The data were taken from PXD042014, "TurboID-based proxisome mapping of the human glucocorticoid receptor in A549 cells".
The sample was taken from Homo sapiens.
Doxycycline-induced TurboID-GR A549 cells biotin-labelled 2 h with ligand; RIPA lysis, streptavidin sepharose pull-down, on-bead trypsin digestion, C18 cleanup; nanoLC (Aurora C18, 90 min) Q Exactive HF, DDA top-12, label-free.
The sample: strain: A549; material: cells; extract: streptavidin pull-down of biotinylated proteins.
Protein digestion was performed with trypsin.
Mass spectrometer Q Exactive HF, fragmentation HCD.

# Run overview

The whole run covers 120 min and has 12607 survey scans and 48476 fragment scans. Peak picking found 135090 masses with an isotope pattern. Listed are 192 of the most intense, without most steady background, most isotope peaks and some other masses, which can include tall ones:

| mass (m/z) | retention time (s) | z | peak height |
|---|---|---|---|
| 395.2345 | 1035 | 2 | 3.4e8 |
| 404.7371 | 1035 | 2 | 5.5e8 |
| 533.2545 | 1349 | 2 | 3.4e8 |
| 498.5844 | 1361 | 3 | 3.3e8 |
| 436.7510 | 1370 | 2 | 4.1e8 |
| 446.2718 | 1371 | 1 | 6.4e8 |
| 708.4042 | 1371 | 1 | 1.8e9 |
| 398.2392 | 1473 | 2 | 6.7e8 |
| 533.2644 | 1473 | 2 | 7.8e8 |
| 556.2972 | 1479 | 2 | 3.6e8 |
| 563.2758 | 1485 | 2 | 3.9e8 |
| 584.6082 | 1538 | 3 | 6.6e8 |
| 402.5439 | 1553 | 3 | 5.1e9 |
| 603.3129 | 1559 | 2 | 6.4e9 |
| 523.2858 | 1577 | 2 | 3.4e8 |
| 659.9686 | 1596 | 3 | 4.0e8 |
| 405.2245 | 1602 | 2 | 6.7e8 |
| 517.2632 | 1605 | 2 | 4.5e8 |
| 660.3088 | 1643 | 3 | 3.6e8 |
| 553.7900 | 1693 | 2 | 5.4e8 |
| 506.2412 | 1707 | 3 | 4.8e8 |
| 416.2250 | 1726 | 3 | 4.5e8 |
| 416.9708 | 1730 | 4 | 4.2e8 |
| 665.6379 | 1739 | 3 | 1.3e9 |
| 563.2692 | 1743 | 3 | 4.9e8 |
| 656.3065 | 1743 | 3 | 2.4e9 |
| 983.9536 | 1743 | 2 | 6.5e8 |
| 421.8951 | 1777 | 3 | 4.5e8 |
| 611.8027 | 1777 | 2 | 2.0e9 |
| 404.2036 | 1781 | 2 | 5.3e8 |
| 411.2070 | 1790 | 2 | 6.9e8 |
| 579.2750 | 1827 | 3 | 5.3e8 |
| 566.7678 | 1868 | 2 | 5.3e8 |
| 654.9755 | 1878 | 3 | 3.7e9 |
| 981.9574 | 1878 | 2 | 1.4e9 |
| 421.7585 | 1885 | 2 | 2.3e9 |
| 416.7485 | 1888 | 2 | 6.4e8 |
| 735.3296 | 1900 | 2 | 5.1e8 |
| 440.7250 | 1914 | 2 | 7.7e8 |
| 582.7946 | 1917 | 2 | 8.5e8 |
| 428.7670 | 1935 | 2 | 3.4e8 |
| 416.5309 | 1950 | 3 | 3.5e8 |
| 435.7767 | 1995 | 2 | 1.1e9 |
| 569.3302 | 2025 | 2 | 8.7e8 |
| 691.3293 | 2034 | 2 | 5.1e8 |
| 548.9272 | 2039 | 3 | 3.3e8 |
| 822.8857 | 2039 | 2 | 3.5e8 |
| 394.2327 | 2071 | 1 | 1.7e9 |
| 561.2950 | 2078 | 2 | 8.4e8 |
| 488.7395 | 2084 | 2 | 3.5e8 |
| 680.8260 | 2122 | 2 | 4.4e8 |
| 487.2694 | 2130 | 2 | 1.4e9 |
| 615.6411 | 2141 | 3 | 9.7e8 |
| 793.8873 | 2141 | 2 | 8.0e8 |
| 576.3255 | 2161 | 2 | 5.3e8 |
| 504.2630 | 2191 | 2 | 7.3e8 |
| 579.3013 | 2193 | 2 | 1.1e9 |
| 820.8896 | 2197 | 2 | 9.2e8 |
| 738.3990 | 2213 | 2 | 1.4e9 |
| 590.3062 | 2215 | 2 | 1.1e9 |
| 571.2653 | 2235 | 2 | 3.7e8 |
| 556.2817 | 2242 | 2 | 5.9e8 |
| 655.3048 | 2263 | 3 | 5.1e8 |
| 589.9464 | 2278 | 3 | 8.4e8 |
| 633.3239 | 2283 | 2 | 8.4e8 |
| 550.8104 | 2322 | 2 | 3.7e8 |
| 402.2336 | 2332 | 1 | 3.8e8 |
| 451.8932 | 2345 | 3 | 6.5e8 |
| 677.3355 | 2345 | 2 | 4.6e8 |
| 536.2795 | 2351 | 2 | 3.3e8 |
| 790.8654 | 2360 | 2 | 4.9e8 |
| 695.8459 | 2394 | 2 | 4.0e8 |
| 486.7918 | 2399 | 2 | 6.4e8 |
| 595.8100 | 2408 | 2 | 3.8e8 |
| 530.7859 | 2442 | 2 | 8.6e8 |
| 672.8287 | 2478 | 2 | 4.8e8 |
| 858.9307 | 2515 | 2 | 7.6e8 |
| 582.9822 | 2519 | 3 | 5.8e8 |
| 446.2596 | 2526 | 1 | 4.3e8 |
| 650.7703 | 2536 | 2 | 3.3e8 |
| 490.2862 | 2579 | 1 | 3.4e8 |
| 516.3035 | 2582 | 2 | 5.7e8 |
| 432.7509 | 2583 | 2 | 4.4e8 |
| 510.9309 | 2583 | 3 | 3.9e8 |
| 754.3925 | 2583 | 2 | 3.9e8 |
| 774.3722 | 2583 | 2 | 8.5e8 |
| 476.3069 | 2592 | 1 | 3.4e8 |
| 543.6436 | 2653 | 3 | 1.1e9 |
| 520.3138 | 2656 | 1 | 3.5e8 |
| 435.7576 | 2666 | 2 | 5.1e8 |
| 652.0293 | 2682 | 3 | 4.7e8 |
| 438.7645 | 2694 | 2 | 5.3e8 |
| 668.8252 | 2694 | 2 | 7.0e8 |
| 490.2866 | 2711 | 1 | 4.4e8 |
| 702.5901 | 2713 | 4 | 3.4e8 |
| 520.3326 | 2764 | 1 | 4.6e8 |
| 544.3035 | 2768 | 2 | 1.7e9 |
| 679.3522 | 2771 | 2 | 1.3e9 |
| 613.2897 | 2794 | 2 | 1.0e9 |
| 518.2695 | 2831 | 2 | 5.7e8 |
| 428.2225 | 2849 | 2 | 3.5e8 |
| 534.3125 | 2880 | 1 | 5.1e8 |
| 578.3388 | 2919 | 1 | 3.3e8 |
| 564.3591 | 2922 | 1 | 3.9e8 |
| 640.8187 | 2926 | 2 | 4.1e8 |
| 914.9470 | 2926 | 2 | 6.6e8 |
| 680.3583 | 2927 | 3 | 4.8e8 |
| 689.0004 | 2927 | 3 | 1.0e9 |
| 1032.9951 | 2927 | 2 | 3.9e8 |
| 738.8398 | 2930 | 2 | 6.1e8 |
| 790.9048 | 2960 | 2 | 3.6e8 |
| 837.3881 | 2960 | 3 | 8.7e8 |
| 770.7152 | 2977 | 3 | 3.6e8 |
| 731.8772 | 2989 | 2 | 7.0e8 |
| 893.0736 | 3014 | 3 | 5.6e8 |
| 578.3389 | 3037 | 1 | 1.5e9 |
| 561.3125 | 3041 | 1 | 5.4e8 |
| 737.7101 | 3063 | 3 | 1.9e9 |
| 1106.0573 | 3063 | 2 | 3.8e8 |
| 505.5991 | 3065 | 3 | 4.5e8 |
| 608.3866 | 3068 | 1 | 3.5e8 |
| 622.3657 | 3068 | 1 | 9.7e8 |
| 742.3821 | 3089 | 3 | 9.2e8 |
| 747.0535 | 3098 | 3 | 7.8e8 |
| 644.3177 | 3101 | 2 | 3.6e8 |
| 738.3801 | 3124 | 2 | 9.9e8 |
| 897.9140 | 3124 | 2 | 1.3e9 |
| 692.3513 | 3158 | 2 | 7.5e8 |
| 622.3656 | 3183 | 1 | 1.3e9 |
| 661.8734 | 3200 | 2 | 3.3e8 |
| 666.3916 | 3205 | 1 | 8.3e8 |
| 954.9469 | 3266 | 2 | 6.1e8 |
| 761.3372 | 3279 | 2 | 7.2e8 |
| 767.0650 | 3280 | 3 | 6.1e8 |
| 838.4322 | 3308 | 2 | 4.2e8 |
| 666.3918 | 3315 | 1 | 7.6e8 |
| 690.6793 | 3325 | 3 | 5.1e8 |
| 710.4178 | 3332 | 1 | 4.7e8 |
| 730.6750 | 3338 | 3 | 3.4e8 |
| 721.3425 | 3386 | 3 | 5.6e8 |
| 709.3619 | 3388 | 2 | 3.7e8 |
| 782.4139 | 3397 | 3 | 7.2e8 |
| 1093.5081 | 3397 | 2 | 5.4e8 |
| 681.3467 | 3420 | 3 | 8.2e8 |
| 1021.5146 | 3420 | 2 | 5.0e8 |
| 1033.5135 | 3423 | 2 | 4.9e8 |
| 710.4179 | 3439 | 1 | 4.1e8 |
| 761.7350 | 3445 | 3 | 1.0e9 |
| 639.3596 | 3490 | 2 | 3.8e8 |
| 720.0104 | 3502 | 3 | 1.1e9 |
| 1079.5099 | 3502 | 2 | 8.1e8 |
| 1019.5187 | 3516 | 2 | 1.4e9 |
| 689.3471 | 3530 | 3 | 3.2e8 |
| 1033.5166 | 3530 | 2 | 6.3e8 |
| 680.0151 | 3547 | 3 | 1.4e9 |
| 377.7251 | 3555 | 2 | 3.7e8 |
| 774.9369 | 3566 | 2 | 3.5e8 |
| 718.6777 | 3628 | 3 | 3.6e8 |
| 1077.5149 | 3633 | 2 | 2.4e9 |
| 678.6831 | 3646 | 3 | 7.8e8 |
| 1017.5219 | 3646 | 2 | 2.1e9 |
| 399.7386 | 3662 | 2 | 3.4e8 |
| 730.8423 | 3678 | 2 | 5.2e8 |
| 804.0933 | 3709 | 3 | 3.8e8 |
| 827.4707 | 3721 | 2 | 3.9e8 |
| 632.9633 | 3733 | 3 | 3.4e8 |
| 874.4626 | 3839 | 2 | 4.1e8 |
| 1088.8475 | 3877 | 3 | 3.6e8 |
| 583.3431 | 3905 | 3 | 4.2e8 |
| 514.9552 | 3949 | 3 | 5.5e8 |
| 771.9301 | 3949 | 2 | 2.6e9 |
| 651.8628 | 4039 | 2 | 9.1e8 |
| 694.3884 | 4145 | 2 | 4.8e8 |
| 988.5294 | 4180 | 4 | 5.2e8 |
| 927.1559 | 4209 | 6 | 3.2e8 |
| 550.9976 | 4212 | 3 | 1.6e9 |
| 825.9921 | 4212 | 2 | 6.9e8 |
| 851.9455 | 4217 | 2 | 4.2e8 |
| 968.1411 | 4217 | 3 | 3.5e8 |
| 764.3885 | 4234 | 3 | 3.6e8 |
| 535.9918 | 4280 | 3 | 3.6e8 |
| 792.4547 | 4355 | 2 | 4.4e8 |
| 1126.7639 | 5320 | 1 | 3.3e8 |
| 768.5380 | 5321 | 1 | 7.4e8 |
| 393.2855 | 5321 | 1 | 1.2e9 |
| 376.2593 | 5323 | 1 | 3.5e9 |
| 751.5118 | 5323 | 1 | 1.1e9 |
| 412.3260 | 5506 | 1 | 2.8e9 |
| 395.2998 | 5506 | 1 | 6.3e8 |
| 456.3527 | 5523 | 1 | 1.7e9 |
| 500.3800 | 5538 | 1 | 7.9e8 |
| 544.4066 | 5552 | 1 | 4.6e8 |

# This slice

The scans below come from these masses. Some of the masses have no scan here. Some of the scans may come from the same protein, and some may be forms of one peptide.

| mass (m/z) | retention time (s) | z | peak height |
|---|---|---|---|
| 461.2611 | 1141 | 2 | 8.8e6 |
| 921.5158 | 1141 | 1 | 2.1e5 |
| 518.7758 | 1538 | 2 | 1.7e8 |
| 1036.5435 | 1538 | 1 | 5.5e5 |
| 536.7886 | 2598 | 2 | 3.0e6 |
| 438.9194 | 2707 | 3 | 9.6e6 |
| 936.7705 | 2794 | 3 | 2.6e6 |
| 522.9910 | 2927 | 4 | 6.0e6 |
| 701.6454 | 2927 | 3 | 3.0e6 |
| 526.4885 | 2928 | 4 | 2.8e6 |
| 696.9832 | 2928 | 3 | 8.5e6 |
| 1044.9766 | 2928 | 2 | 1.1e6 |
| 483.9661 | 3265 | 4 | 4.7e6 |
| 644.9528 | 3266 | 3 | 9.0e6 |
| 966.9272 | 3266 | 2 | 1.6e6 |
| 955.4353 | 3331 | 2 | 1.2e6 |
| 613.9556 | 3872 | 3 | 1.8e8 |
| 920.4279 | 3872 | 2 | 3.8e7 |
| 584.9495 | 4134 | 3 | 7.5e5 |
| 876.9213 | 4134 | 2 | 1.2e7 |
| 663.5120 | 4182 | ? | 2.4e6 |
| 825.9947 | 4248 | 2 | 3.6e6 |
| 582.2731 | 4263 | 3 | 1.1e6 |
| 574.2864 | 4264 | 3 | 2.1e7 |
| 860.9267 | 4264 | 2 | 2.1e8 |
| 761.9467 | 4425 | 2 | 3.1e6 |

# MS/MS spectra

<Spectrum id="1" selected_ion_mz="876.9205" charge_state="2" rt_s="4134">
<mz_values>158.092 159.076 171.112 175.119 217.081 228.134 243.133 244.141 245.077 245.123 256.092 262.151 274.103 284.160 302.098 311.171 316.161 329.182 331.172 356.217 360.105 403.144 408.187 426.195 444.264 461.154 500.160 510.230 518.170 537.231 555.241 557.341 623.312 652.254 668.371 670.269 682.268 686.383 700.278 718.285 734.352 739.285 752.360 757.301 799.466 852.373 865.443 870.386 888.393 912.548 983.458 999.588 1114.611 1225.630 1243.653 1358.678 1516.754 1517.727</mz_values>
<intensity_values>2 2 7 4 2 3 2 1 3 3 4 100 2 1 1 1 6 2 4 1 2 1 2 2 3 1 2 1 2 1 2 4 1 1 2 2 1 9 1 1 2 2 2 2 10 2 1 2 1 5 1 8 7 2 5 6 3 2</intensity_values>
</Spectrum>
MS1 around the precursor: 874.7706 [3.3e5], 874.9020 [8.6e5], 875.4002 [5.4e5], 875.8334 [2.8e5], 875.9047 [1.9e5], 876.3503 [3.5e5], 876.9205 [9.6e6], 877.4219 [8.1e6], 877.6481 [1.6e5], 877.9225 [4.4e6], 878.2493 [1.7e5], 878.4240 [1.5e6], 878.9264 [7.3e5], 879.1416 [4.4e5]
Match: GLGTDEDSLIEIIC(diox)SR
How sure: 0.85
From: Annexin A2 (ANXA2, P07355) (or a close relative)
Peak assignments:
- 158.092: y1-NH3
- 159.076: internal GT
- 171.112: b2
- 175.119: y1
- 217.081: internal TD
- 228.134: b3
- 243.133: internal IE
- 244.141: y2-H2O
- 245.077: internal DE
- 245.123: y2-NH3
- 256.092: internal GTD-H2O
- 262.151: y2
- 274.103: internal GTD
- 311.171: b4-H2O
- 329.182: b4
- 356.217: internal LIE
- 360.105: internal DED
- 403.144: internal GTDE
- 426.195: b5-H2O
- 461.154: internal TDED
- 510.230: y4
- 555.241: b6-H2O
- 623.312: y5
- 670.269: b7-H2O
- 734.352: y6-H2O
- 752.360: y6
- 757.301: b8-H2O
- 865.443: y7
- 870.386: b9-H2O
- 888.393: b9
- 983.458: b10-H2O

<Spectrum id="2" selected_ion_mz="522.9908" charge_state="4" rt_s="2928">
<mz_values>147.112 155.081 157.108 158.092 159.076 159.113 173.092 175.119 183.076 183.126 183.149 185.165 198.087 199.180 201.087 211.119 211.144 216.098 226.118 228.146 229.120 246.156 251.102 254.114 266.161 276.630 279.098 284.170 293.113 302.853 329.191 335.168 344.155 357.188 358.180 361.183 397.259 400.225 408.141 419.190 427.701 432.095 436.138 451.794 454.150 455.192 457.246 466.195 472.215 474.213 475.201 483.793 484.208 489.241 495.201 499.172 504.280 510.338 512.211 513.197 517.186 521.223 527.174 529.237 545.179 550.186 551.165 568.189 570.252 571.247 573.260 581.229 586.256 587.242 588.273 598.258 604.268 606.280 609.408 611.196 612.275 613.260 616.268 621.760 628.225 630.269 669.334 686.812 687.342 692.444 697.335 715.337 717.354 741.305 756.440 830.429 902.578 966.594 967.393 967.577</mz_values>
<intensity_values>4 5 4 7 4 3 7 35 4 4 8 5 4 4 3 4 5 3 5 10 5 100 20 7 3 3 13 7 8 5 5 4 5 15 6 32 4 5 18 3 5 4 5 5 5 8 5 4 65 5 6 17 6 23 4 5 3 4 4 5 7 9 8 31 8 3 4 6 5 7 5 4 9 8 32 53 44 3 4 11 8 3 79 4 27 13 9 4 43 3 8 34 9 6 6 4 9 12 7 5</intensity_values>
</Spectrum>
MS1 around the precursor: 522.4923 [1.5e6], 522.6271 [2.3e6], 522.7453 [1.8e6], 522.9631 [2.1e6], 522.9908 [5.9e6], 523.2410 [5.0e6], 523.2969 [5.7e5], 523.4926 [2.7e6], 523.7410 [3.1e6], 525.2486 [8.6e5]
Match: RAEDGSVIDYELIDQDAR, carrying an aluminium ion in place of three protons (+23.958 Da) at an undetermined site
How sure: 0.90
From: Annexin A2 (ANXA2, P07355)
Peak assignments:
- 157.108: y1-H2O
- 158.092: y1-NH3
- 173.092: internal AE-CO
- 175.119: y1
- 183.076: internal AE-H2O
- 201.087: internal AE
- 211.119: b2-NH3
- 228.146: b2
- 229.120: internal ID
- 246.156: y2
- 293.113: internal YE
- 329.191: a3
- 344.155: y3-NH3
- 357.188: b3
- 361.183: y3
- 432.095: internal D(al)YE
- 455.192: b4-NH3
- 472.215: b4
- 475.201: b9-H2O 2+
- 484.208: b9 2+
- 489.241: y4
- 512.211: b5-NH3
- 529.237: b5
- 545.179: internal ID(al)YE
- 586.256: y5-H2O
- 587.242: y5-NH3
- 588.273: a6
- 598.258: b6-H2O
- 604.268: y5
- 616.268: b6
- 687.342: a7
- 715.337: b7
- 717.354: y6
- 830.429: y7

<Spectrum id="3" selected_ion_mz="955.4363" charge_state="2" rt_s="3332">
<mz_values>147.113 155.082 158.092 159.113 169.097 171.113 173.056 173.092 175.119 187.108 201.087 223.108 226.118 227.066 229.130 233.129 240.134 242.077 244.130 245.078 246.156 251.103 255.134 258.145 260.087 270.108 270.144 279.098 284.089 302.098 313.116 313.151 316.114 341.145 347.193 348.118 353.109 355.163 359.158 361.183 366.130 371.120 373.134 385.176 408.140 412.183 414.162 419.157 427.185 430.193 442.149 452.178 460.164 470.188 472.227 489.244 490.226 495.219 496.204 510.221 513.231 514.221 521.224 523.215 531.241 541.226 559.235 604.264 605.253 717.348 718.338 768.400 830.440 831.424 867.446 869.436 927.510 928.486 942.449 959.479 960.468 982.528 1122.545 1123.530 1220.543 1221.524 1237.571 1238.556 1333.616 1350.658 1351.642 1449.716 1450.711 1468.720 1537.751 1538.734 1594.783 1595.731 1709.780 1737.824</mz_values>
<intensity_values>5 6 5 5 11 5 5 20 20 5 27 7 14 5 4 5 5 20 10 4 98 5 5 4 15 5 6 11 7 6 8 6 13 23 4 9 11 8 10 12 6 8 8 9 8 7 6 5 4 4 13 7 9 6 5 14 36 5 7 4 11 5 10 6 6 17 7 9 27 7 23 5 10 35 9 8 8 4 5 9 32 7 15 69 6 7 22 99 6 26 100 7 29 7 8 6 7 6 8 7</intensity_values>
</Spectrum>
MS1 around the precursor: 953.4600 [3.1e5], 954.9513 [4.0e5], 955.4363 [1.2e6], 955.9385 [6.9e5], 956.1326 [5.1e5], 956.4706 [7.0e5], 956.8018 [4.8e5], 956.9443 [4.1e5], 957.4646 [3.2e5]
Against scan 2, the neutral mass is about 179.08 Da lighter. The peaks in common include scan 2's y1, y2 and y3.
Match: AEDGSVIDYELIDQ(deam)DAR
How sure: 0.98
From: Annexin A2 (ANXA2, P07355)
Peak assignments:
- 158.092: y1-NH3
- 159.113: internal SV-CO
- 169.097: internal SV-H2O
- 173.056: internal DG
- 173.092: a2
- 175.119: y1
- 187.108: internal SV
- 201.087: b2
- 226.118: internal GSV-H2O
- 227.066: internal ED-H2O
- 229.130: y2-NH3
- 242.077: internal DGS-H2O
- 244.130: internal GSV
- 245.078: internal ED
- 246.156: y2
- 251.103: internal DY-CO
- 260.087: internal DGS
- 279.098: internal DY
- 284.089: internal EDG-H2O
- 302.098: internal EDG
- 316.114: b3
- 359.158: internal DGSV
- 361.183: y3
- 373.134: b4
- 408.140: internal DYE
- 460.164: b5
- 472.227: y8-NH3 2+
- 490.226: y4
- 521.224: internal IDYE
- 531.241: a6
- 541.226: b6-H2O
- 559.235: b6
- 605.253: y5
- 717.348: y12-NH3 2+
- 718.338: y6
- 831.424: y7
- 942.449: y8-H2O
- 960.468: y8
- 1123.530: y9
- 1220.543: y10-H2O
- 1221.524: y10-NH3
- 1238.556: y10
- 1333.616: y11-H2O
- 1351.642: y11
- 1450.711: y12
- 1537.751: y13
- 1709.780: y15

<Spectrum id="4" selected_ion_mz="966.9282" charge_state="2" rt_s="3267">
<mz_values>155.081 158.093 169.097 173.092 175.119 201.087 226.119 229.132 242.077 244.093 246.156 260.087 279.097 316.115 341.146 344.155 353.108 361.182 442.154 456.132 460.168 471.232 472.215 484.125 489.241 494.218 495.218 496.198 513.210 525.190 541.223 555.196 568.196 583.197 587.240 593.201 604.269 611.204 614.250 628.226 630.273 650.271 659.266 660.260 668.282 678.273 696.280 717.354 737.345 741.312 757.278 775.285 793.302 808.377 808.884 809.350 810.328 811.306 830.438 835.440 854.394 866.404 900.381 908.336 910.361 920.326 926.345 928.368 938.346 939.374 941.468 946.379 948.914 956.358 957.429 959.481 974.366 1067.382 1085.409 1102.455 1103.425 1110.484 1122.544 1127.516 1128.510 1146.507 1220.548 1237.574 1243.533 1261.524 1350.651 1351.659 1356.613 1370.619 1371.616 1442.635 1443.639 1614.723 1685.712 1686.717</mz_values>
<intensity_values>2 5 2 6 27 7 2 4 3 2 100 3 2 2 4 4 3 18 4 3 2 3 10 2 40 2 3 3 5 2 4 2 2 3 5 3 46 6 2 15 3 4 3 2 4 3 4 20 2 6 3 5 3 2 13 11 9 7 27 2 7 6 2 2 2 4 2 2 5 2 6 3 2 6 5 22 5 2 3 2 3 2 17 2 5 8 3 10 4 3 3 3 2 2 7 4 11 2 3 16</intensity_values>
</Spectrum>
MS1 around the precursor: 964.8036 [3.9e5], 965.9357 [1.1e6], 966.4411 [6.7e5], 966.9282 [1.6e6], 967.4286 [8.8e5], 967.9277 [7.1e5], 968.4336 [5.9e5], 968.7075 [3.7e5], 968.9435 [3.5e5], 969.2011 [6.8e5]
Match: no confident match

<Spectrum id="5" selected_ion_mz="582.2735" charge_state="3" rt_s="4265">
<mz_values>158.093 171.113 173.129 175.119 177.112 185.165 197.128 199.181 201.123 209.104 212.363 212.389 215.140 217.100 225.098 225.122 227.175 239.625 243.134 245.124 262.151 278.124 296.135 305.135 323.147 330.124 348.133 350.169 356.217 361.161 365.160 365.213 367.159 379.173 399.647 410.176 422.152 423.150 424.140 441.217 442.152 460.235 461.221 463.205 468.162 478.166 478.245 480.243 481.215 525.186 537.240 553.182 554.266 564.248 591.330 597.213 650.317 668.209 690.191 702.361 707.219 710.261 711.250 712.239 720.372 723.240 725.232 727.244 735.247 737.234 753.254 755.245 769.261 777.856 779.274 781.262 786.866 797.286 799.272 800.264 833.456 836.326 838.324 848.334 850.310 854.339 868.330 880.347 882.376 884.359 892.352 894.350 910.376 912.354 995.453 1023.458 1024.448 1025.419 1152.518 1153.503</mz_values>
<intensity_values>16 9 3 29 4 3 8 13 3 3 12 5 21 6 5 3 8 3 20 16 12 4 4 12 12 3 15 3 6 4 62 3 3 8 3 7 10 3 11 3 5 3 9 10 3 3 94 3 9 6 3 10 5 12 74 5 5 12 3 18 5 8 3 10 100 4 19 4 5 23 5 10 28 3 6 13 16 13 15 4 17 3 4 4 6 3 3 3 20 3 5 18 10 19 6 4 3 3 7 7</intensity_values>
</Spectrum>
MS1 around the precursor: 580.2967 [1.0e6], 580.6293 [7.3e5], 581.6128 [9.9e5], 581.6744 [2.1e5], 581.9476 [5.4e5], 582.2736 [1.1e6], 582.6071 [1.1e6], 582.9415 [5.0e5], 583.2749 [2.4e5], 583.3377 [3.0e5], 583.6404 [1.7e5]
Against scan 1, this peptide measures about 8.03 Da lighter. Shared peaks include that scan's b2, y1 and y2.
Match: GLGTDEDSLIEIICSR plus an aluminium ion in place of three protons (+23.958 Da), site not determined
How sure: 0.90
From: Annexin A2 (ANXA2, P07355) (or a close relative)
Peak assignments:
- 158.093: y1-NH3
- 171.113: b2
- 173.129: internal SL-CO
- 175.119: y1
- 199.181: internal LI-CO
- 201.123: internal SL
- 215.140: internal IE-CO
- 217.100: internal IC
- 225.122: internal IE-H2O
- 227.175: internal LI
- 239.625: y4 2+
- 243.134: internal IE
- 245.124: y2-NH3
- 262.151: y2
- 348.133: y3-NH3
- 356.217: internal LIE
- 365.160: y3
- 460.235: y4-H2O
- 461.221: y4-NH3
- 478.245: y4
- 591.330: y5
- 597.213: b6
- 702.361: y6-H2O
- 712.239: b7
- 720.372: y6
- 781.262: b8-H2O
- 799.272: b8
- 833.456: y7
- 884.359: a9
- 894.350: b9-H2O
- 912.354: b9

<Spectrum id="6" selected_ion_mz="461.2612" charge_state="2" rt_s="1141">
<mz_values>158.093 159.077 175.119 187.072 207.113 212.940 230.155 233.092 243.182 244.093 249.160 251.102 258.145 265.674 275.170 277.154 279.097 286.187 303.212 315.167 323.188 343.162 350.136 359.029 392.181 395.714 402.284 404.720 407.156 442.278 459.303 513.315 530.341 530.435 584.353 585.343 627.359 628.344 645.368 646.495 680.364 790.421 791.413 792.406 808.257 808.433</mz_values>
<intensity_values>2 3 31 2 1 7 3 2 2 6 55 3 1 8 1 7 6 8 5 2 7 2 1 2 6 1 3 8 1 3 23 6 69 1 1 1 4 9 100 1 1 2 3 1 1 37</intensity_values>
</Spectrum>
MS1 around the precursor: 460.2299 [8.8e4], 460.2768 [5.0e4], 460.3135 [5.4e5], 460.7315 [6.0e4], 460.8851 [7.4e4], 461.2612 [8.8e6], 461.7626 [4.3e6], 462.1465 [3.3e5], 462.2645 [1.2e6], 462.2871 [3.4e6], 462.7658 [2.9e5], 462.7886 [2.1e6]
Match: LYDAGVKR
How sure: 0.99
From: Annexin A2 (ANXA2, P07355) (or a close relative)
Peak assignments:
- 158.093: y1-NH3
- 159.077: internal DA-CO
- 175.119: y1
- 187.072: internal DA
- 230.155: y4 2+
- 244.093: internal DAG
- 249.160: a2
- 251.102: internal YD-CO
- 265.674: y5 2+
- 277.154: b2
- 279.097: internal YD
- 286.187: y2-NH3
- 303.212: y2
- 323.188: y6 2+
- 343.162: internal DAGV
- 350.136: internal YDA
- 392.181: b3
- 395.714: y7-H2O 2+
- 402.284: y3
- 404.720: y7 2+
- 407.156: internal YDAG
- 442.278: y4-NH3
- 459.303: y4
- 513.315: y5-NH3
- 530.341: y5
- 627.359: y6-H2O
- 628.344: y6-NH3
- 645.368: y6
- 790.421: y7-H2O
- 791.413: y7-NH3
- 808.433: y7

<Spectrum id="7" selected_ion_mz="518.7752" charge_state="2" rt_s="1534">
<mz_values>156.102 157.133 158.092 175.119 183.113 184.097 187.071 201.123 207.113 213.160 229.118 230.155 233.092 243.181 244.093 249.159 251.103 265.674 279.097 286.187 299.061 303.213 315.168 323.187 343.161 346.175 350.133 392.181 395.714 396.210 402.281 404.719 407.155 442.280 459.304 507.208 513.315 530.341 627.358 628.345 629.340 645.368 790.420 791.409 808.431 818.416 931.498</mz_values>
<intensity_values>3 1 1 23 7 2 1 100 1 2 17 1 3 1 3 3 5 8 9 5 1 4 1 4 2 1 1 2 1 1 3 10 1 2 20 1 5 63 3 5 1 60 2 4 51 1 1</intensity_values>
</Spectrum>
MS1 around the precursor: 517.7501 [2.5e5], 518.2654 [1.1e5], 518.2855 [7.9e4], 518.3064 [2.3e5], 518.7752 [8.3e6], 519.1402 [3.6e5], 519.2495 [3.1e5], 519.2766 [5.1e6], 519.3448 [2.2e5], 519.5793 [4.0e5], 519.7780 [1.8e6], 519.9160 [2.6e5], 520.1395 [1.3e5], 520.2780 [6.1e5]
Relative to scan 6, this peptide measures about 115.03 Da heavier. The peaks in common include scan 6's y4, y4 2+, y5, y5 2+, y6, y6 2+, y7 and y7 2+. Moved by the same mass: scan 6's b2 to 392.181 (b3 here), b3 to 507.208 (b4 here).
Match: DLYDAGVKR
How sure: 0.99
From: Annexin A2 (ANXA2, P07355) (or a close relative)
Peak assignments:
- 158.092: y1-NH3
- 175.119: y1
- 187.071: internal DA
- 201.123: a2
- 229.118: b2
- 230.155: y4 2+
- 244.093: internal DAG
- 251.103: internal YD-CO
- 265.674: y5 2+
- 279.097: internal YD
- 286.187: y2-NH3
- 303.213: y2
- 323.187: y6 2+
- 343.161: internal DAGV
- 350.133: internal YDA
- 392.181: b3
- 395.714: y7-H2O 2+
- 396.210: y7-NH3 2+
- 402.281: y3
- 404.719: y7 2+
- 407.155: internal YDAG
- 442.280: y4-NH3
- 459.304: y4
- 507.208: b4
- 513.315: y5-NH3
- 530.341: y5
- 627.358: y6-H2O
- 628.345: y6-NH3
- 645.368: y6
- 790.420: y7-H2O
- 791.409: y7-NH3
- 808.431: y7

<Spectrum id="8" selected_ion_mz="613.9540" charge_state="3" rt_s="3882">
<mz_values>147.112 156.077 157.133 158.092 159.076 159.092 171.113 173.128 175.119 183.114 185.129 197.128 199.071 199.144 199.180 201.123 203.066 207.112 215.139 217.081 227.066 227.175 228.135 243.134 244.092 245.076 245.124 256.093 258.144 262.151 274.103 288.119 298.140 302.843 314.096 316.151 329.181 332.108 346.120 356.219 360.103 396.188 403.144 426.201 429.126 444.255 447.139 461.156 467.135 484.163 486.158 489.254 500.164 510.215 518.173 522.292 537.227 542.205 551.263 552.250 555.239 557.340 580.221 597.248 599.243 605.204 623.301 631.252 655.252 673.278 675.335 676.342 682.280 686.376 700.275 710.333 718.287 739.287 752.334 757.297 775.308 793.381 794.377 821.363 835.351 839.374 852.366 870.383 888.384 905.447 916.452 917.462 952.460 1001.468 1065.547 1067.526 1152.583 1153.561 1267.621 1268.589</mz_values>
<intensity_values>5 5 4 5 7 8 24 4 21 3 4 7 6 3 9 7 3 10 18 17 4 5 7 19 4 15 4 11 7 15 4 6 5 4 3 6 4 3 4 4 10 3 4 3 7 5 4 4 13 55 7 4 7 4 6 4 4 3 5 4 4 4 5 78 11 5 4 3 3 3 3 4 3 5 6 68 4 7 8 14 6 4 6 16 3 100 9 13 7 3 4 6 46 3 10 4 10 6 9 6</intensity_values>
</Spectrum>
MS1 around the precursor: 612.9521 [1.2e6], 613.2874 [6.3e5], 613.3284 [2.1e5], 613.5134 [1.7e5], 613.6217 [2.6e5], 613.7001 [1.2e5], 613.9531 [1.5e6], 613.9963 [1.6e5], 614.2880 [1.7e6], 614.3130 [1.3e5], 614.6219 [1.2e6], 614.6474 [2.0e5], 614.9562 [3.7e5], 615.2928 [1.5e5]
Relative to scan 1, this peptide measures about 87.01 Da heavier. Recurring here: that scan's b2, b3, b4, b9, y1 and y2. Moved by the same mass: that scan's y4 to 597.248, y5 to 710.333, y6 to 839.374, y7 to 952.460.
Match: GLGTDEDSLIEIIC(cys)SR
How sure: 0.90
From: Annexin A2 (ANXA2, P07355) (or a close relative)
Peak assignments:
- 158.092: y1-NH3
- 159.076: internal GT
- 171.113: b2
- 173.128: internal SL-CO
- 175.119: y1
- 183.114: internal SL-H2O
- 199.071: internal TD-H2O
- 199.180: internal LI-CO
- 201.123: internal SL
- 203.066: internal DS
- 215.139: internal IE-CO
- 217.081: internal TD
- 227.066: internal DE-H2O
- 227.175: internal LI
- 228.135: b3
- 243.134: internal IE
- 245.076: internal DE
- 245.124: y2-NH3
- 256.093: internal GTD-H2O
- 262.151: y2
- 274.103: internal GTD
- 298.140: internal DSL-H2O
- 314.096: internal EDS-H2O
- 316.151: internal DSL
- 329.181: b4
- 332.108: internal EDS
- 356.219: internal LIE
- 360.103: internal DED
- 403.144: internal GTDE
- 426.201: b5-H2O
- 447.139: internal DEDS
- 467.135: y3-NH3
- 484.163: y3
- 555.239: b6-H2O
- 580.221: y4-NH3
- 597.248: y4
- 710.333: y5
- 757.297: b8-H2O
- 775.308: b8
- 821.363: y6-H2O
- 839.374: y6
- 870.383: b9-H2O
- 888.384: b9
- 952.460: y7
- 1001.468: b10
- 1065.547: y8
- 1152.583: y9
- 1267.621: y10

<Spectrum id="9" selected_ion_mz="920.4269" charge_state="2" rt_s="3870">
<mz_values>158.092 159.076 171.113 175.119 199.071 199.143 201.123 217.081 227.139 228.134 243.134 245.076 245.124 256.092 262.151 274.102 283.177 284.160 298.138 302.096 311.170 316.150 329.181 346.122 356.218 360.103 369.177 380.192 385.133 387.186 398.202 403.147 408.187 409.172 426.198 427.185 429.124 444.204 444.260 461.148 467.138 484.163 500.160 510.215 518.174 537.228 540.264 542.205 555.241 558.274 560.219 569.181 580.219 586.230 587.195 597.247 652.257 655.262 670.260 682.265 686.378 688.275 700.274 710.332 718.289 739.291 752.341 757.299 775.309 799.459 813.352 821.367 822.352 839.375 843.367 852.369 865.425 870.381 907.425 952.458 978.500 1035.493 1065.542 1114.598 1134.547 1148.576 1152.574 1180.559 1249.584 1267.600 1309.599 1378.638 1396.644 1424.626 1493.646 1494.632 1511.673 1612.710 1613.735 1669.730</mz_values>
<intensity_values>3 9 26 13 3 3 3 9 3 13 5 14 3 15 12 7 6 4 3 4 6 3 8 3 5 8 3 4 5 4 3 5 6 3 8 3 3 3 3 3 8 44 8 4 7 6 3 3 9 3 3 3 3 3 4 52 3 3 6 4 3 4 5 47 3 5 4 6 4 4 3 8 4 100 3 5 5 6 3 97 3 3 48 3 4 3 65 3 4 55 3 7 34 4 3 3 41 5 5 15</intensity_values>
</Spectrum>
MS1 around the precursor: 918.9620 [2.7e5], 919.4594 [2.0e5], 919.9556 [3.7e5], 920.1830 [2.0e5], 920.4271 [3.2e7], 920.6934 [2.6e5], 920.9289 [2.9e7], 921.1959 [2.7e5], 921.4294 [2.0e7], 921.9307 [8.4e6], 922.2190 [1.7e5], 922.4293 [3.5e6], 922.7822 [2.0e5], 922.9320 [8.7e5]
Same neutral mass as scan 8, at another charge and at about the same time. Recurring here: that scan's y3, y4, y5, y6, y7, y8, y9 and y10.
Match: GLGTDEDSLIEIIC(cys)SR
How sure: 0.90
From: Annexin A2 (ANXA2, P07355) (or a close relative)
Peak assignments:
- 158.092: y1-NH3
- 159.076: internal GT
- 171.113: b2
- 175.119: y1
- 199.071: internal TD-H2O
- 201.123: internal SL
- 217.081: internal TD
- 228.134: b3
- 243.134: internal IE
- 245.076: internal DE
- 245.124: y2-NH3
- 256.092: internal GTD-H2O
- 262.151: y2
- 274.102: internal GTD
- 298.138: internal DSL-H2O
- 311.170: b4-H2O
- 316.150: internal DSL
- 329.181: b4
- 346.122: internal TDE
- 356.218: internal LIE
- 360.103: internal DED
- 387.186: internal LGTD
- 403.147: internal GTDE
- 426.198: b5-H2O
- 444.204: b5
- 461.148: internal TDED
- 467.138: y3-NH3
- 484.163: y3
- 555.241: b6-H2O
- 580.219: y4-NH3
- 597.247: y4
- 688.275: b7
- 710.332: y5
- 757.299: b8-H2O
- 775.309: b8
- 821.367: y6-H2O
- 822.352: y6-NH3
- 839.375: y6
- 870.381: b9-H2O
- 952.458: y7
- 1065.542: y8
- 1152.574: y9
- 1249.584: y10-H2O
- 1267.600: y10
- 1378.638: y11-H2O
- 1396.644: y11
- 1493.646: y12-H2O
- 1494.632: y12-NH3
- 1511.673: y12
- 1612.710: y13
- 1669.730: y14

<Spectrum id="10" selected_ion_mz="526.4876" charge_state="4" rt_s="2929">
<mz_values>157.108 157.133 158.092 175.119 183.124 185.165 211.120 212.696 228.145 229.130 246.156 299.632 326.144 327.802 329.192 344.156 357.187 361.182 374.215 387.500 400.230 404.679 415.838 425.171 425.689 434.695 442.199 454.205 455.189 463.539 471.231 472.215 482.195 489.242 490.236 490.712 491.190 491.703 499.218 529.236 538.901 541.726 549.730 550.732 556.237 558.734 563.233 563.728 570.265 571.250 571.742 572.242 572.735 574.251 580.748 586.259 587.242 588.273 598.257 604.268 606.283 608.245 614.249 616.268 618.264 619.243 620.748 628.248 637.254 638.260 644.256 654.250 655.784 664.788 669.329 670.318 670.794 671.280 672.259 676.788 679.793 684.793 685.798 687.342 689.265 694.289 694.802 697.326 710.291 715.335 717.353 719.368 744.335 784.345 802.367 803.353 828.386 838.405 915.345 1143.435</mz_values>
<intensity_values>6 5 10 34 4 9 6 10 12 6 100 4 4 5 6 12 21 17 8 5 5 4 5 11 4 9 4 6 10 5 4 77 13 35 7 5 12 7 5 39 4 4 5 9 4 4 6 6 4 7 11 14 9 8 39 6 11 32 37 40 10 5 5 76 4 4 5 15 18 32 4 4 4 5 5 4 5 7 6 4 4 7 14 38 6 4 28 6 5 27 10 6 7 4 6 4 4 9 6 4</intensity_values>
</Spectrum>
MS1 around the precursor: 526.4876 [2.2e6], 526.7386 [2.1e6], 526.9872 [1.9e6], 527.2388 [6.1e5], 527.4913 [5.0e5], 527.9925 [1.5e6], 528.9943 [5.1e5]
Compared with scan 2, the neutral mass is about 13.99 Da heavier. The peaks in common include that scan's b6, b7, y1, y2, y3, y4, y5 and y6.
Match: RAEDGSVIDYELIDQDAR, carrying a calcium ion in place of two protons (+37.947 Da) at an undetermined site
How sure: 0.90
From: Annexin A2 (ANXA2, P07355)
Peak assignments:
- 157.108: y1-H2O
- 158.092: y1-NH3
- 175.119: y1
- 211.120: b2-NH3
- 228.145: b2
- 229.130: y2-NH3
- 246.156: y2
- 299.632: b6-H2O 2+
- 329.192: a3
- 344.156: y3-NH3
- 357.187: b3
- 361.182: y3
- 454.205: b4-H2O
- 455.189: b4-NH3
- 471.231: y4-H2O
- 472.215: b4
- 482.195: b9-H2O 2+
- 489.242: y4
- 529.236: b5
- 563.728: b10-H2O 2+
- 572.735: b10 2+
- 586.259: y5-H2O
- 587.242: y5-NH3
- 588.273: a6
- 598.257: b6-H2O
- 604.268: y5
- 616.268: b6
- 628.248: b11-H2O 2+
- 637.254: b11 2+
- 638.260: y10 2+
- 684.793: b12-H2O 2+
- 685.798: y11-H2O 2+
- 687.342: a7
- 694.802: y11 2+
- 697.326: b7-H2O
- 715.335: b7
- 717.353: y6
- 744.335: y12 2+

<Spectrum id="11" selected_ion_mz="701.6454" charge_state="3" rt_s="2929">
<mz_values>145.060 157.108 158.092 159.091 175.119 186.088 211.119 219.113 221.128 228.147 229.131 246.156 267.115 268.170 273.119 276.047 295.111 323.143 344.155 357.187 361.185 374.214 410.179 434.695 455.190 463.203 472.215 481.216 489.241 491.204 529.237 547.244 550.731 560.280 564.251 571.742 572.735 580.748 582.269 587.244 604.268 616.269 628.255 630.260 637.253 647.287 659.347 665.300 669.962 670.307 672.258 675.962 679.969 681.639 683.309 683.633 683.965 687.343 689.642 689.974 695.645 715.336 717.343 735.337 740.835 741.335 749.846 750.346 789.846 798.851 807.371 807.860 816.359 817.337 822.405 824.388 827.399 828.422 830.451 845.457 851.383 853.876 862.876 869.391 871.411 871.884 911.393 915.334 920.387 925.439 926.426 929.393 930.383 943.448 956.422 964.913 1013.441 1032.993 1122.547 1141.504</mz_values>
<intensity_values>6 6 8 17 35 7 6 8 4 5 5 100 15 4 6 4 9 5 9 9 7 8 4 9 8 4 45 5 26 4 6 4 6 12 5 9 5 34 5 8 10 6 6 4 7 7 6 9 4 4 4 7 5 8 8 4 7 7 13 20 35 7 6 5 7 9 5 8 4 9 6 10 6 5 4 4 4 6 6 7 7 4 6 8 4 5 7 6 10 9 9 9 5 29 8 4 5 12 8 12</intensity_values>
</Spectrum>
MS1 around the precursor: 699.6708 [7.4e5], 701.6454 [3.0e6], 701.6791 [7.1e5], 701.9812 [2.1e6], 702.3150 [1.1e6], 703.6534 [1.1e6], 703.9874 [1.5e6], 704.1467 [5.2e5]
The same neutral mass as scan 10, at another charge and at about the same time. Recurring here: that scan's b10 2+, b11 2+, y1, y2, y3, y4, y5 and y6.
Match: RAEDGSVIDYELIDQDAR with a calcium ion in place of two protons (+37.947 Da) (unlocalised)
How sure: 0.90
From: Annexin A2 (ANXA2, P07355)
Peak assignments:
- 145.060: internal GS
- 157.108: y1-H2O
- 158.092: y1-NH3
- 175.119: y1
- 211.119: b2-NH3
- 228.147: b2
- 229.131: y2-NH3
- 246.156: y2
- 344.155: y3-NH3
- 357.187: b3
- 361.185: y3
- 455.190: b4-NH3
- 472.215: b4
- 489.241: y4
- 491.204: b9 2+
- 529.237: b5
- 572.735: b10 2+
- 587.244: y5-NH3
- 604.268: y5
- 616.269: b6
- 628.255: b11-H2O 2+
- 637.253: b11 2+
- 687.343: a7
- 695.645: prec-H2O 3+
- 715.336: b7
- 717.343: y6
- 735.337: y12-H2O 2+
- 741.335: b13-H2O 2+
- 750.346: b13 2+
- 798.851: b14-H2O 2+
- 807.371: y14-H2O 2+
- 807.860: b14 2+
- 816.359: y14 2+
- 828.422: b8
- 830.451: y7
- 862.876: b15-H2O 2+
- 871.884: b15 2+
- 920.387: b16-H2O 2+
- 929.393: b16 2+
- 964.913: b17 2+
- 1122.547: y9

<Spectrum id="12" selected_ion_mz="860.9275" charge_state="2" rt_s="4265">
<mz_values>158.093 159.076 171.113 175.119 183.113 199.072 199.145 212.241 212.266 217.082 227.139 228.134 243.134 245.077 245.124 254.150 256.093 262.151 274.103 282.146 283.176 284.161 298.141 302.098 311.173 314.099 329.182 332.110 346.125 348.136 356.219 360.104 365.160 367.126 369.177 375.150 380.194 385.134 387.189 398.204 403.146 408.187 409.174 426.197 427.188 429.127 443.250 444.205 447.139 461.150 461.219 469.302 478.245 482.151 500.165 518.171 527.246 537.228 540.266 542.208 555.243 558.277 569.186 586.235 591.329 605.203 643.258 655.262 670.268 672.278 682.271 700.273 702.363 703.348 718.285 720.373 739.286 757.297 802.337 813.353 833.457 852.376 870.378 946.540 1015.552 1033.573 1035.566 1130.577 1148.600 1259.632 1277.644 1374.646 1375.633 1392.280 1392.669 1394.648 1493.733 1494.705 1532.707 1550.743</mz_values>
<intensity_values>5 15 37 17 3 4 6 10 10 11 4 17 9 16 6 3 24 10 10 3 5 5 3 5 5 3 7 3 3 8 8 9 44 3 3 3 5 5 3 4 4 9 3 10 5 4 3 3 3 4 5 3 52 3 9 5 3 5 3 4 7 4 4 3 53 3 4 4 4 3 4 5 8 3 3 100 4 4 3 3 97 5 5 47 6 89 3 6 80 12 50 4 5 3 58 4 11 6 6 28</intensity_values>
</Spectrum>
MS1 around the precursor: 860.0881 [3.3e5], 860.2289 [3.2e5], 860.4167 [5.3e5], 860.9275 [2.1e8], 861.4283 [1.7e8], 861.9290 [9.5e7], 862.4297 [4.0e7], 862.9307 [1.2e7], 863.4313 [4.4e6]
Relative to scan 5, the neutral mass is about 23.96 Da lighter. Recurring here: scan 5's b2, y1, y2, y3, y4, y5, y6 and y7.
Match: GLGTDEDSLIEIICSR
How sure: 0.99
From: Annexin A2 (ANXA2, P07355) (or a close relative)
Peak assignments:
- 158.093: y1-NH3
- 159.076: internal GT
- 171.113: b2
- 175.119: y1
- 199.072: internal TD-H2O
- 217.082: internal TD
- 228.134: b3
- 243.134: internal IE
- 245.077: internal DE
- 245.124: y2-NH3
- 256.093: internal GTD-H2O
- 262.151: y2
- 274.103: internal GTD
- 311.173: b4-H2O
- 314.099: internal EDS-H2O
- 329.182: b4
- 332.110: internal EDS
- 346.125: internal TDE
- 348.136: y3-NH3
- 356.219: internal LIE
- 360.104: internal DED
- 365.160: y3
- 387.189: internal LGTD
- 403.146: internal GTDE
- 426.197: b5-H2O
- 443.250: internal SLIE
- 444.205: b5
- 447.139: internal DEDS
- 461.150: internal TDED
- 461.219: y4-NH3
- 469.302: internal LIEI
- 478.245: y4
- 555.243: b6-H2O
- 591.329: y5
- 670.268: b7-H2O
- 702.363: y6-H2O
- 703.348: y6-NH3
- 720.373: y6
- 757.297: b8-H2O
- 833.457: y7
- 870.378: b9-H2O
- 946.540: y8
- 1033.573: y9
- 1148.600: y10
- 1259.632: y11-H2O
- 1277.644: y11
- 1374.646: y12-H2O
- 1375.633: y12-NH3
- 1392.669: y12
- 1550.743: y14

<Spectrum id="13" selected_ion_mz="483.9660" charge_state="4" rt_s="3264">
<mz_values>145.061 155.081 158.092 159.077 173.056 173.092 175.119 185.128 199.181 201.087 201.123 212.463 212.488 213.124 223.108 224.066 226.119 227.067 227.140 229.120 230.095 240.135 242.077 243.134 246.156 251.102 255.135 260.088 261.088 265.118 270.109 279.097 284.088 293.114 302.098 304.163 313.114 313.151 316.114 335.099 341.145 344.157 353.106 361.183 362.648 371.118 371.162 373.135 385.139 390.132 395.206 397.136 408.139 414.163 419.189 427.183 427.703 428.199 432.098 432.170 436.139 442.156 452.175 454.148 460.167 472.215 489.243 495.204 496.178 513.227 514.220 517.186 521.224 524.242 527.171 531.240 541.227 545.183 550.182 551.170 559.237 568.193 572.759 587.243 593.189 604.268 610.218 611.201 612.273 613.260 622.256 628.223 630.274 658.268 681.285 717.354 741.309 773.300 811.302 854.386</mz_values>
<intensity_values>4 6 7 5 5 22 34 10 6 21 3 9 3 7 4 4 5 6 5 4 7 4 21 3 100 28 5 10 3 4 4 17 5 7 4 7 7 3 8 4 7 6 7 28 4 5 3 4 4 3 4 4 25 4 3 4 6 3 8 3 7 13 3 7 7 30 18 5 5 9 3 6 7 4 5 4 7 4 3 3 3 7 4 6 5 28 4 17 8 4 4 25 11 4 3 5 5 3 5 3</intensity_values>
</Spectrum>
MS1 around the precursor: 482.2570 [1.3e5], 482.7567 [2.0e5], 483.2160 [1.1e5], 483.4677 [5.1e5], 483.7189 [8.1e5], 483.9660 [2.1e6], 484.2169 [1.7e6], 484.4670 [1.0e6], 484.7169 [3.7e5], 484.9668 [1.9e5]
Compared with scan 2, the neutral mass is about 156.10 Da lighter. Recurring here: scan 2's y1, y2, y3 and y4. Moved by the same mass: scan 2's b3 to 201.087 (b2 here), b4 to 316.114 (b3 here), b5 to 373.135 (b4 here), b6 to 460.167 (b5 here), b7 to 559.237 (b6 here).
Match: AEDGSVIDYELIDQDAR with an aluminium ion in place of three protons (+23.958 Da); the site is not settled
How sure: 0.90
From: Annexin A2 (ANXA2, P07355)
Peak assignments:
- 145.061: internal GS
- 158.092: y1-NH3
- 173.056: internal DG
- 173.092: a2
- 175.119: y1
- 201.087: b2
- 201.123: internal ID-CO
- 229.120: internal ID
- 242.077: internal DGS-H2O
- 243.134: internal EL
- 246.156: y2
- 251.102: internal DY-CO
- 260.088: internal DGS
- 265.118: internal YE-CO
- 279.097: internal DY
- 284.088: internal EDG-H2O
- 293.114: internal YE
- 302.098: internal EDG
- 316.114: b3
- 344.157: y3-NH3
- 361.183: y3
- 362.648: y6-NH3 2+
- 371.162: y6 2+
- 373.135: b4
- 390.132: internal DYE-H2O
- 408.139: internal DYE
- 419.189: y7-NH3 2+
- 427.703: y7 2+
- 432.170: a5
- 442.156: b5-H2O
- 460.167: b5
- 472.215: y4-NH3
- 489.243: y4
- 495.204: internal ELID(al)
- 521.224: internal IDYE
- 531.240: a6
- 541.227: b6-H2O
- 559.237: b6
- 610.218: y5-H2O
- 611.201: y5-NH3
- 622.256: y10-H2O 2+
- 628.223: y5
- 741.309: y6
- 854.386: y7

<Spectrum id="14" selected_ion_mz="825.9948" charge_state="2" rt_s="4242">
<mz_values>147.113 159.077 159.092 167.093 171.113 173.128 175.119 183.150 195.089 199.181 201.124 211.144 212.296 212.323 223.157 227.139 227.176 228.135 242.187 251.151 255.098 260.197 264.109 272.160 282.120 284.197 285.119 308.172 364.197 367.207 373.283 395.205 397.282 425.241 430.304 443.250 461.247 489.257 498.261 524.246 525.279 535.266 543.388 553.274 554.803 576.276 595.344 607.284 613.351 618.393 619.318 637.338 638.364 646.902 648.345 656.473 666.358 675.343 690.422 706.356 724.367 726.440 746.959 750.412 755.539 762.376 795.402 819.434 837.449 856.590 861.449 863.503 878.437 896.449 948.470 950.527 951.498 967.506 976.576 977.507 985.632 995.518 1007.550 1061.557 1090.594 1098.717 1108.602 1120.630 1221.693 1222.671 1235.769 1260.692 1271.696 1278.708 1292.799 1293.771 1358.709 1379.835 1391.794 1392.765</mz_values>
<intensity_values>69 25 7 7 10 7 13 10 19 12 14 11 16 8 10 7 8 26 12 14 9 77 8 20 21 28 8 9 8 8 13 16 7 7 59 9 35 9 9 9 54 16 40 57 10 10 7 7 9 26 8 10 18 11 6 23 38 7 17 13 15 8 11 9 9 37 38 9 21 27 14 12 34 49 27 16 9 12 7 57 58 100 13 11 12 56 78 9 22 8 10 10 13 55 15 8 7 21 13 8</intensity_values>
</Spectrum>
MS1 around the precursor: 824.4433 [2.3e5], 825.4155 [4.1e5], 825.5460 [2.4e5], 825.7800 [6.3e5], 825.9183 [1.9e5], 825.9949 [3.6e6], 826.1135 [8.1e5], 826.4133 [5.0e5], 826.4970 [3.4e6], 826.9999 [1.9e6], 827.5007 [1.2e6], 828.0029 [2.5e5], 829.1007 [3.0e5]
Match: SALSGHLETVILGLLK
How sure: 0.99
From: Annexin A2 (ANXA2, P07355) (or a close relative)
Peak assignments:
- 147.113: y1
- 159.077: b2
- 167.093: internal GH-CO
- 171.113: internal LG
- 173.128: internal LS-CO
- 195.089: internal GH
- 199.181: internal IL-CO
- 201.124: internal LS
- 223.157: internal HL-CO
- 227.176: internal IL
- 242.187: y2-H2O
- 251.151: internal HL
- 260.197: y2
- 264.109: internal SGH-H2O
- 272.160: b3
- 282.120: internal SGH
- 284.197: internal ILG
- 308.172: internal GHL
- 373.283: y3
- 395.205: internal LSGH
- 397.282: internal ILGL
- 430.304: y4
- 443.250: internal LETV
- 489.257: b10-H2O 2+
- 498.261: b10 2+
- 525.279: a6
- 535.266: b6-H2O
- 543.388: y5
- 553.274: b6
- 554.803: b11 2+
- 618.393: y11 2+
- 638.364: a7
- 646.902: y12 2+
- 648.345: b7-H2O
- 656.473: y6
- 666.358: b7
- 690.422: y13 2+
- 746.959: y14 2+
- 755.539: y7
- 795.402: b8
- 856.590: y8
- 878.437: b9-H2O
- 896.449: b9
- 977.507: b10-H2O
- 985.632: y9
- 995.518: b10
- 1090.594: b11-H2O
- 1098.717: y10
- 1108.602: b11
- 1221.693: b12
- 1235.769: y11
- 1260.692: b13-H2O
- 1278.708: b13
- 1292.799: y12
- 1379.835: y13
- 1391.794: b14

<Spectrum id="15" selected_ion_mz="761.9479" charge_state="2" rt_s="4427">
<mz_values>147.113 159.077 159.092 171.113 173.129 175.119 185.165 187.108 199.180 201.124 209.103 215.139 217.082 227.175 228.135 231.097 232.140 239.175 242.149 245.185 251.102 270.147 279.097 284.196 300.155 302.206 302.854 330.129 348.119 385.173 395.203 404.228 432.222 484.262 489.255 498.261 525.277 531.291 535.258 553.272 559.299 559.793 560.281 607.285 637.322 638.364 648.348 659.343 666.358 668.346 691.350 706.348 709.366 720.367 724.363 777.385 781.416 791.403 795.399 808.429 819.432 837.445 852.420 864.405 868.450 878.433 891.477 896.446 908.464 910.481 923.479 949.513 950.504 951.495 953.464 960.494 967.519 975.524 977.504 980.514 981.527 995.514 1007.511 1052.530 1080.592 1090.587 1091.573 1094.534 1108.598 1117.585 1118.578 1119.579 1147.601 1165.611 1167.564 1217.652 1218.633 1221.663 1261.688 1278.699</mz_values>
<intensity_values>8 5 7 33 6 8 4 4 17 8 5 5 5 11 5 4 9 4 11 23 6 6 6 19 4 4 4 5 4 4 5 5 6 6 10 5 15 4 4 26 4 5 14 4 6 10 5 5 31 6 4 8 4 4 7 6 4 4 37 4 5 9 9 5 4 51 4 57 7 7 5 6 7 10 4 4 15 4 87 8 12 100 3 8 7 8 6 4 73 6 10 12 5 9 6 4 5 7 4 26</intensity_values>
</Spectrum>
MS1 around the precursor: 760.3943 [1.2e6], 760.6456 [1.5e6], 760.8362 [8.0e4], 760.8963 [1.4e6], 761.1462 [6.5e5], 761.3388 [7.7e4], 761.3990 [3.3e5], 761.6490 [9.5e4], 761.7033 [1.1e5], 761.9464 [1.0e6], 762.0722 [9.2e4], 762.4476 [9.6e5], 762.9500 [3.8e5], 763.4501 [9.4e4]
Against scan 14, this peptide measures about 128.09 Da lighter. Shared peaks include scan 14's b6, b7, b8, b9, b10, b10 2+, b11 and b13. Shifted by that mass: scan 14's y3 to 245.185 (y2 here), y4 to 302.206 (y3 here).
Match: SALSGHLETVILGLL
How sure: 0.99
From: Annexin A2 (ANXA2, P07355) (or a close relative)
Peak assignments:
- 159.077: b2
- 171.113: internal LG
- 173.129: internal LS-CO
- 201.124: internal LS
- 227.175: y2-H2O
- 231.097: internal ET
- 245.185: y2
- 284.196: y3-H2O
- 302.206: y3
- 395.203: internal LSGH
- 489.255: b10-H2O 2+
- 498.261: b10 2+
- 525.277: a6
- 535.258: b6-H2O
- 553.272: b6
- 638.364: a7
- 648.348: b7-H2O
- 666.358: b7
- 777.385: b8-H2O
- 795.399: b8
- 868.450: a9
- 878.433: b9-H2O
- 896.446: b9
- 967.519: a10
- 977.504: b10-H2O
- 995.514: b10
- 1090.587: b11-H2O
- 1108.598: b11
- 1278.699: b13

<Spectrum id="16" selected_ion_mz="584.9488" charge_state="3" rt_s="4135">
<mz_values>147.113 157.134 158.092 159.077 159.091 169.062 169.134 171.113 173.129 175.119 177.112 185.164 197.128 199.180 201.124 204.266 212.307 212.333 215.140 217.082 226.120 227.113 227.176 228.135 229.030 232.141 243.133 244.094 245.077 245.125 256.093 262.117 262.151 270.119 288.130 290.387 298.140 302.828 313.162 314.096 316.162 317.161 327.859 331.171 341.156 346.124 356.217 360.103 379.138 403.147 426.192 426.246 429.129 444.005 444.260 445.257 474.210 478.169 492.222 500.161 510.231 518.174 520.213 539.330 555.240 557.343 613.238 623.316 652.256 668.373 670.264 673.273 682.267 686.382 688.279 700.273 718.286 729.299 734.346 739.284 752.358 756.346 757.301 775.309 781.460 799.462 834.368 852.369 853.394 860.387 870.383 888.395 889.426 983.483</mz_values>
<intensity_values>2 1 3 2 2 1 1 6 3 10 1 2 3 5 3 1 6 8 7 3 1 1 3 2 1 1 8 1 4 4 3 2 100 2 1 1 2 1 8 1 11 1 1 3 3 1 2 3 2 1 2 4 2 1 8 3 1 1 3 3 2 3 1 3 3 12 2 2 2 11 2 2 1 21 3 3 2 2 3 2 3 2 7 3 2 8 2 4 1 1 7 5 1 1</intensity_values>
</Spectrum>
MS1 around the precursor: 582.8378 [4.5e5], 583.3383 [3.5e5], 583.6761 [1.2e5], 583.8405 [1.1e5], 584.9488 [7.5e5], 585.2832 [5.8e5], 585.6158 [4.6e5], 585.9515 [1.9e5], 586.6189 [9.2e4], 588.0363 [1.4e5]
Same neutral mass as scan 1, in a different charge state and at about the same time. Recurring here: scan 1's b2, b3, b9, y1, y2, y4, y5 and y6.
Match: GLGTDEDSLIEIIC(diox)SR
How sure: 0.90
From: Annexin A2 (ANXA2, P07355) (or a close relative)
Peak assignments:
- 158.092: y1-NH3
- 159.077: internal GT
- 171.113: b2
- 173.129: internal SL-CO
- 175.119: y1
- 199.180: internal LI-CO
- 201.124: internal SL
- 215.140: internal IE-CO
- 217.082: internal TD
- 227.176: internal LI
- 228.135: b3
- 243.133: internal IE
- 245.077: internal DE
- 245.125: y2-NH3
- 262.151: y2
- 346.124: internal TDE
- 356.217: internal LIE
- 360.103: internal DED
- 379.138: y3-H2O
- 403.147: internal GTDE
- 492.222: y4-H2O
- 510.231: y4
- 555.240: b6-H2O
- 623.316: y5
- 670.264: b7-H2O
- 688.279: b7
- 734.346: y6-H2O
- 752.358: y6
- 757.301: b8-H2O
- 775.309: b8
- 870.383: b9-H2O
- 888.395: b9

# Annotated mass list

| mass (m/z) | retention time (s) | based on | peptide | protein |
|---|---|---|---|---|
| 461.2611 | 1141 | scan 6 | LYDAGVKR | ANXA2 (or a close relative) |
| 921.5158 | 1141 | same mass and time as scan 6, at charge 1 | LYDAGVKR | ANXA2 (or a close relative) |
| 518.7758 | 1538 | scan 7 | DLYDAGVKR | ANXA2 (or a close relative) |
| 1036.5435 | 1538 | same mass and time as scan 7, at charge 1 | DLYDAGVKR | ANXA2 (or a close relative) |
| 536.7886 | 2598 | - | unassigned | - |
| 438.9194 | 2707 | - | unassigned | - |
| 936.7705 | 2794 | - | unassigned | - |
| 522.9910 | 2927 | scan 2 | RAEDGSVIDYELIDQDAR with an aluminium ion in place of three protons (+23.958 Da); the site is not settled | ANXA2 |
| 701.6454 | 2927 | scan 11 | RAEDGSVIDYELIDQDAR with a calcium ion in place of two protons (+37.947 Da); the site is not settled | ANXA2 |
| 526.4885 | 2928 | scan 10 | RAEDGSVIDYELIDQDAR with a calcium ion in place of two protons (+37.947 Da) (unlocalised) | ANXA2 |
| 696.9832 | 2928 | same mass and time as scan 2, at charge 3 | RAEDGSVIDYELIDQDAR + an aluminium ion in place of three protons (+23.958 Da) (site open) | ANXA2 |
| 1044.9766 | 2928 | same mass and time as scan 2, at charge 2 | RAEDGSVIDYELIDQDAR and an aluminium ion in place of three protons (+23.958 Da), position not fixed by the fragments | ANXA2 |
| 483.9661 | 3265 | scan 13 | AEDGSVIDYELIDQDAR with an aluminium ion in place of three protons (+23.958 Da) (unlocalised) | ANXA2 |
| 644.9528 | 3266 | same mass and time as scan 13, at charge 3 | AEDGSVIDYELIDQDAR plus an aluminium ion in place of three protons (+23.958 Da), site not determined | ANXA2 |
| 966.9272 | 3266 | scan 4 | unassigned | - |
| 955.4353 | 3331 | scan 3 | AEDGSVIDYELIDQ(deam)DAR | ANXA2 |
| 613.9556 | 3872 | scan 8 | GLGTDEDSLIEIIC(cys)SR | ANXA2 (or a close relative) |
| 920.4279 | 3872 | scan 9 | GLGTDEDSLIEIIC(cys)SR | ANXA2 (or a close relative) |
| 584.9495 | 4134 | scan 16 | GLGTDEDSLIEIIC(diox)SR | ANXA2 (or a close relative) |
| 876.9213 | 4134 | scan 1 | GLGTDEDSLIEIIC(diox)SR | ANXA2 (or a close relative) |
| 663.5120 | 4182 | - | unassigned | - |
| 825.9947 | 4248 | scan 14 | SALSGHLETVILGLLK | ANXA2 (or a close relative) |
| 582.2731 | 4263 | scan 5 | GLGTDEDSLIEIICSR, carrying an aluminium ion in place of three protons (+23.958 Da) at an undetermined site | ANXA2 (or a close relative) |
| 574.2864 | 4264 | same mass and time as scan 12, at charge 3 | GLGTDEDSLIEIICSR | ANXA2 (or a close relative) |
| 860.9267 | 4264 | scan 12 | GLGTDEDSLIEIICSR | ANXA2 (or a close relative) |
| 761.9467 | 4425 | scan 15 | SALSGHLETVILGLL | ANXA2 (or a close relative) |

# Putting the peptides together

- Scans 1, 2, 3, 5, 6, 7, 8, 9, 10, 11, 12, 13, 14, 15 and 16: 7 peptides of Annexin A2 (ANXA2, P07355). These scans cover residues 89-104, 120-135 and 179-205 of its 339 residues. 5 of the peptides could also come from a close relative.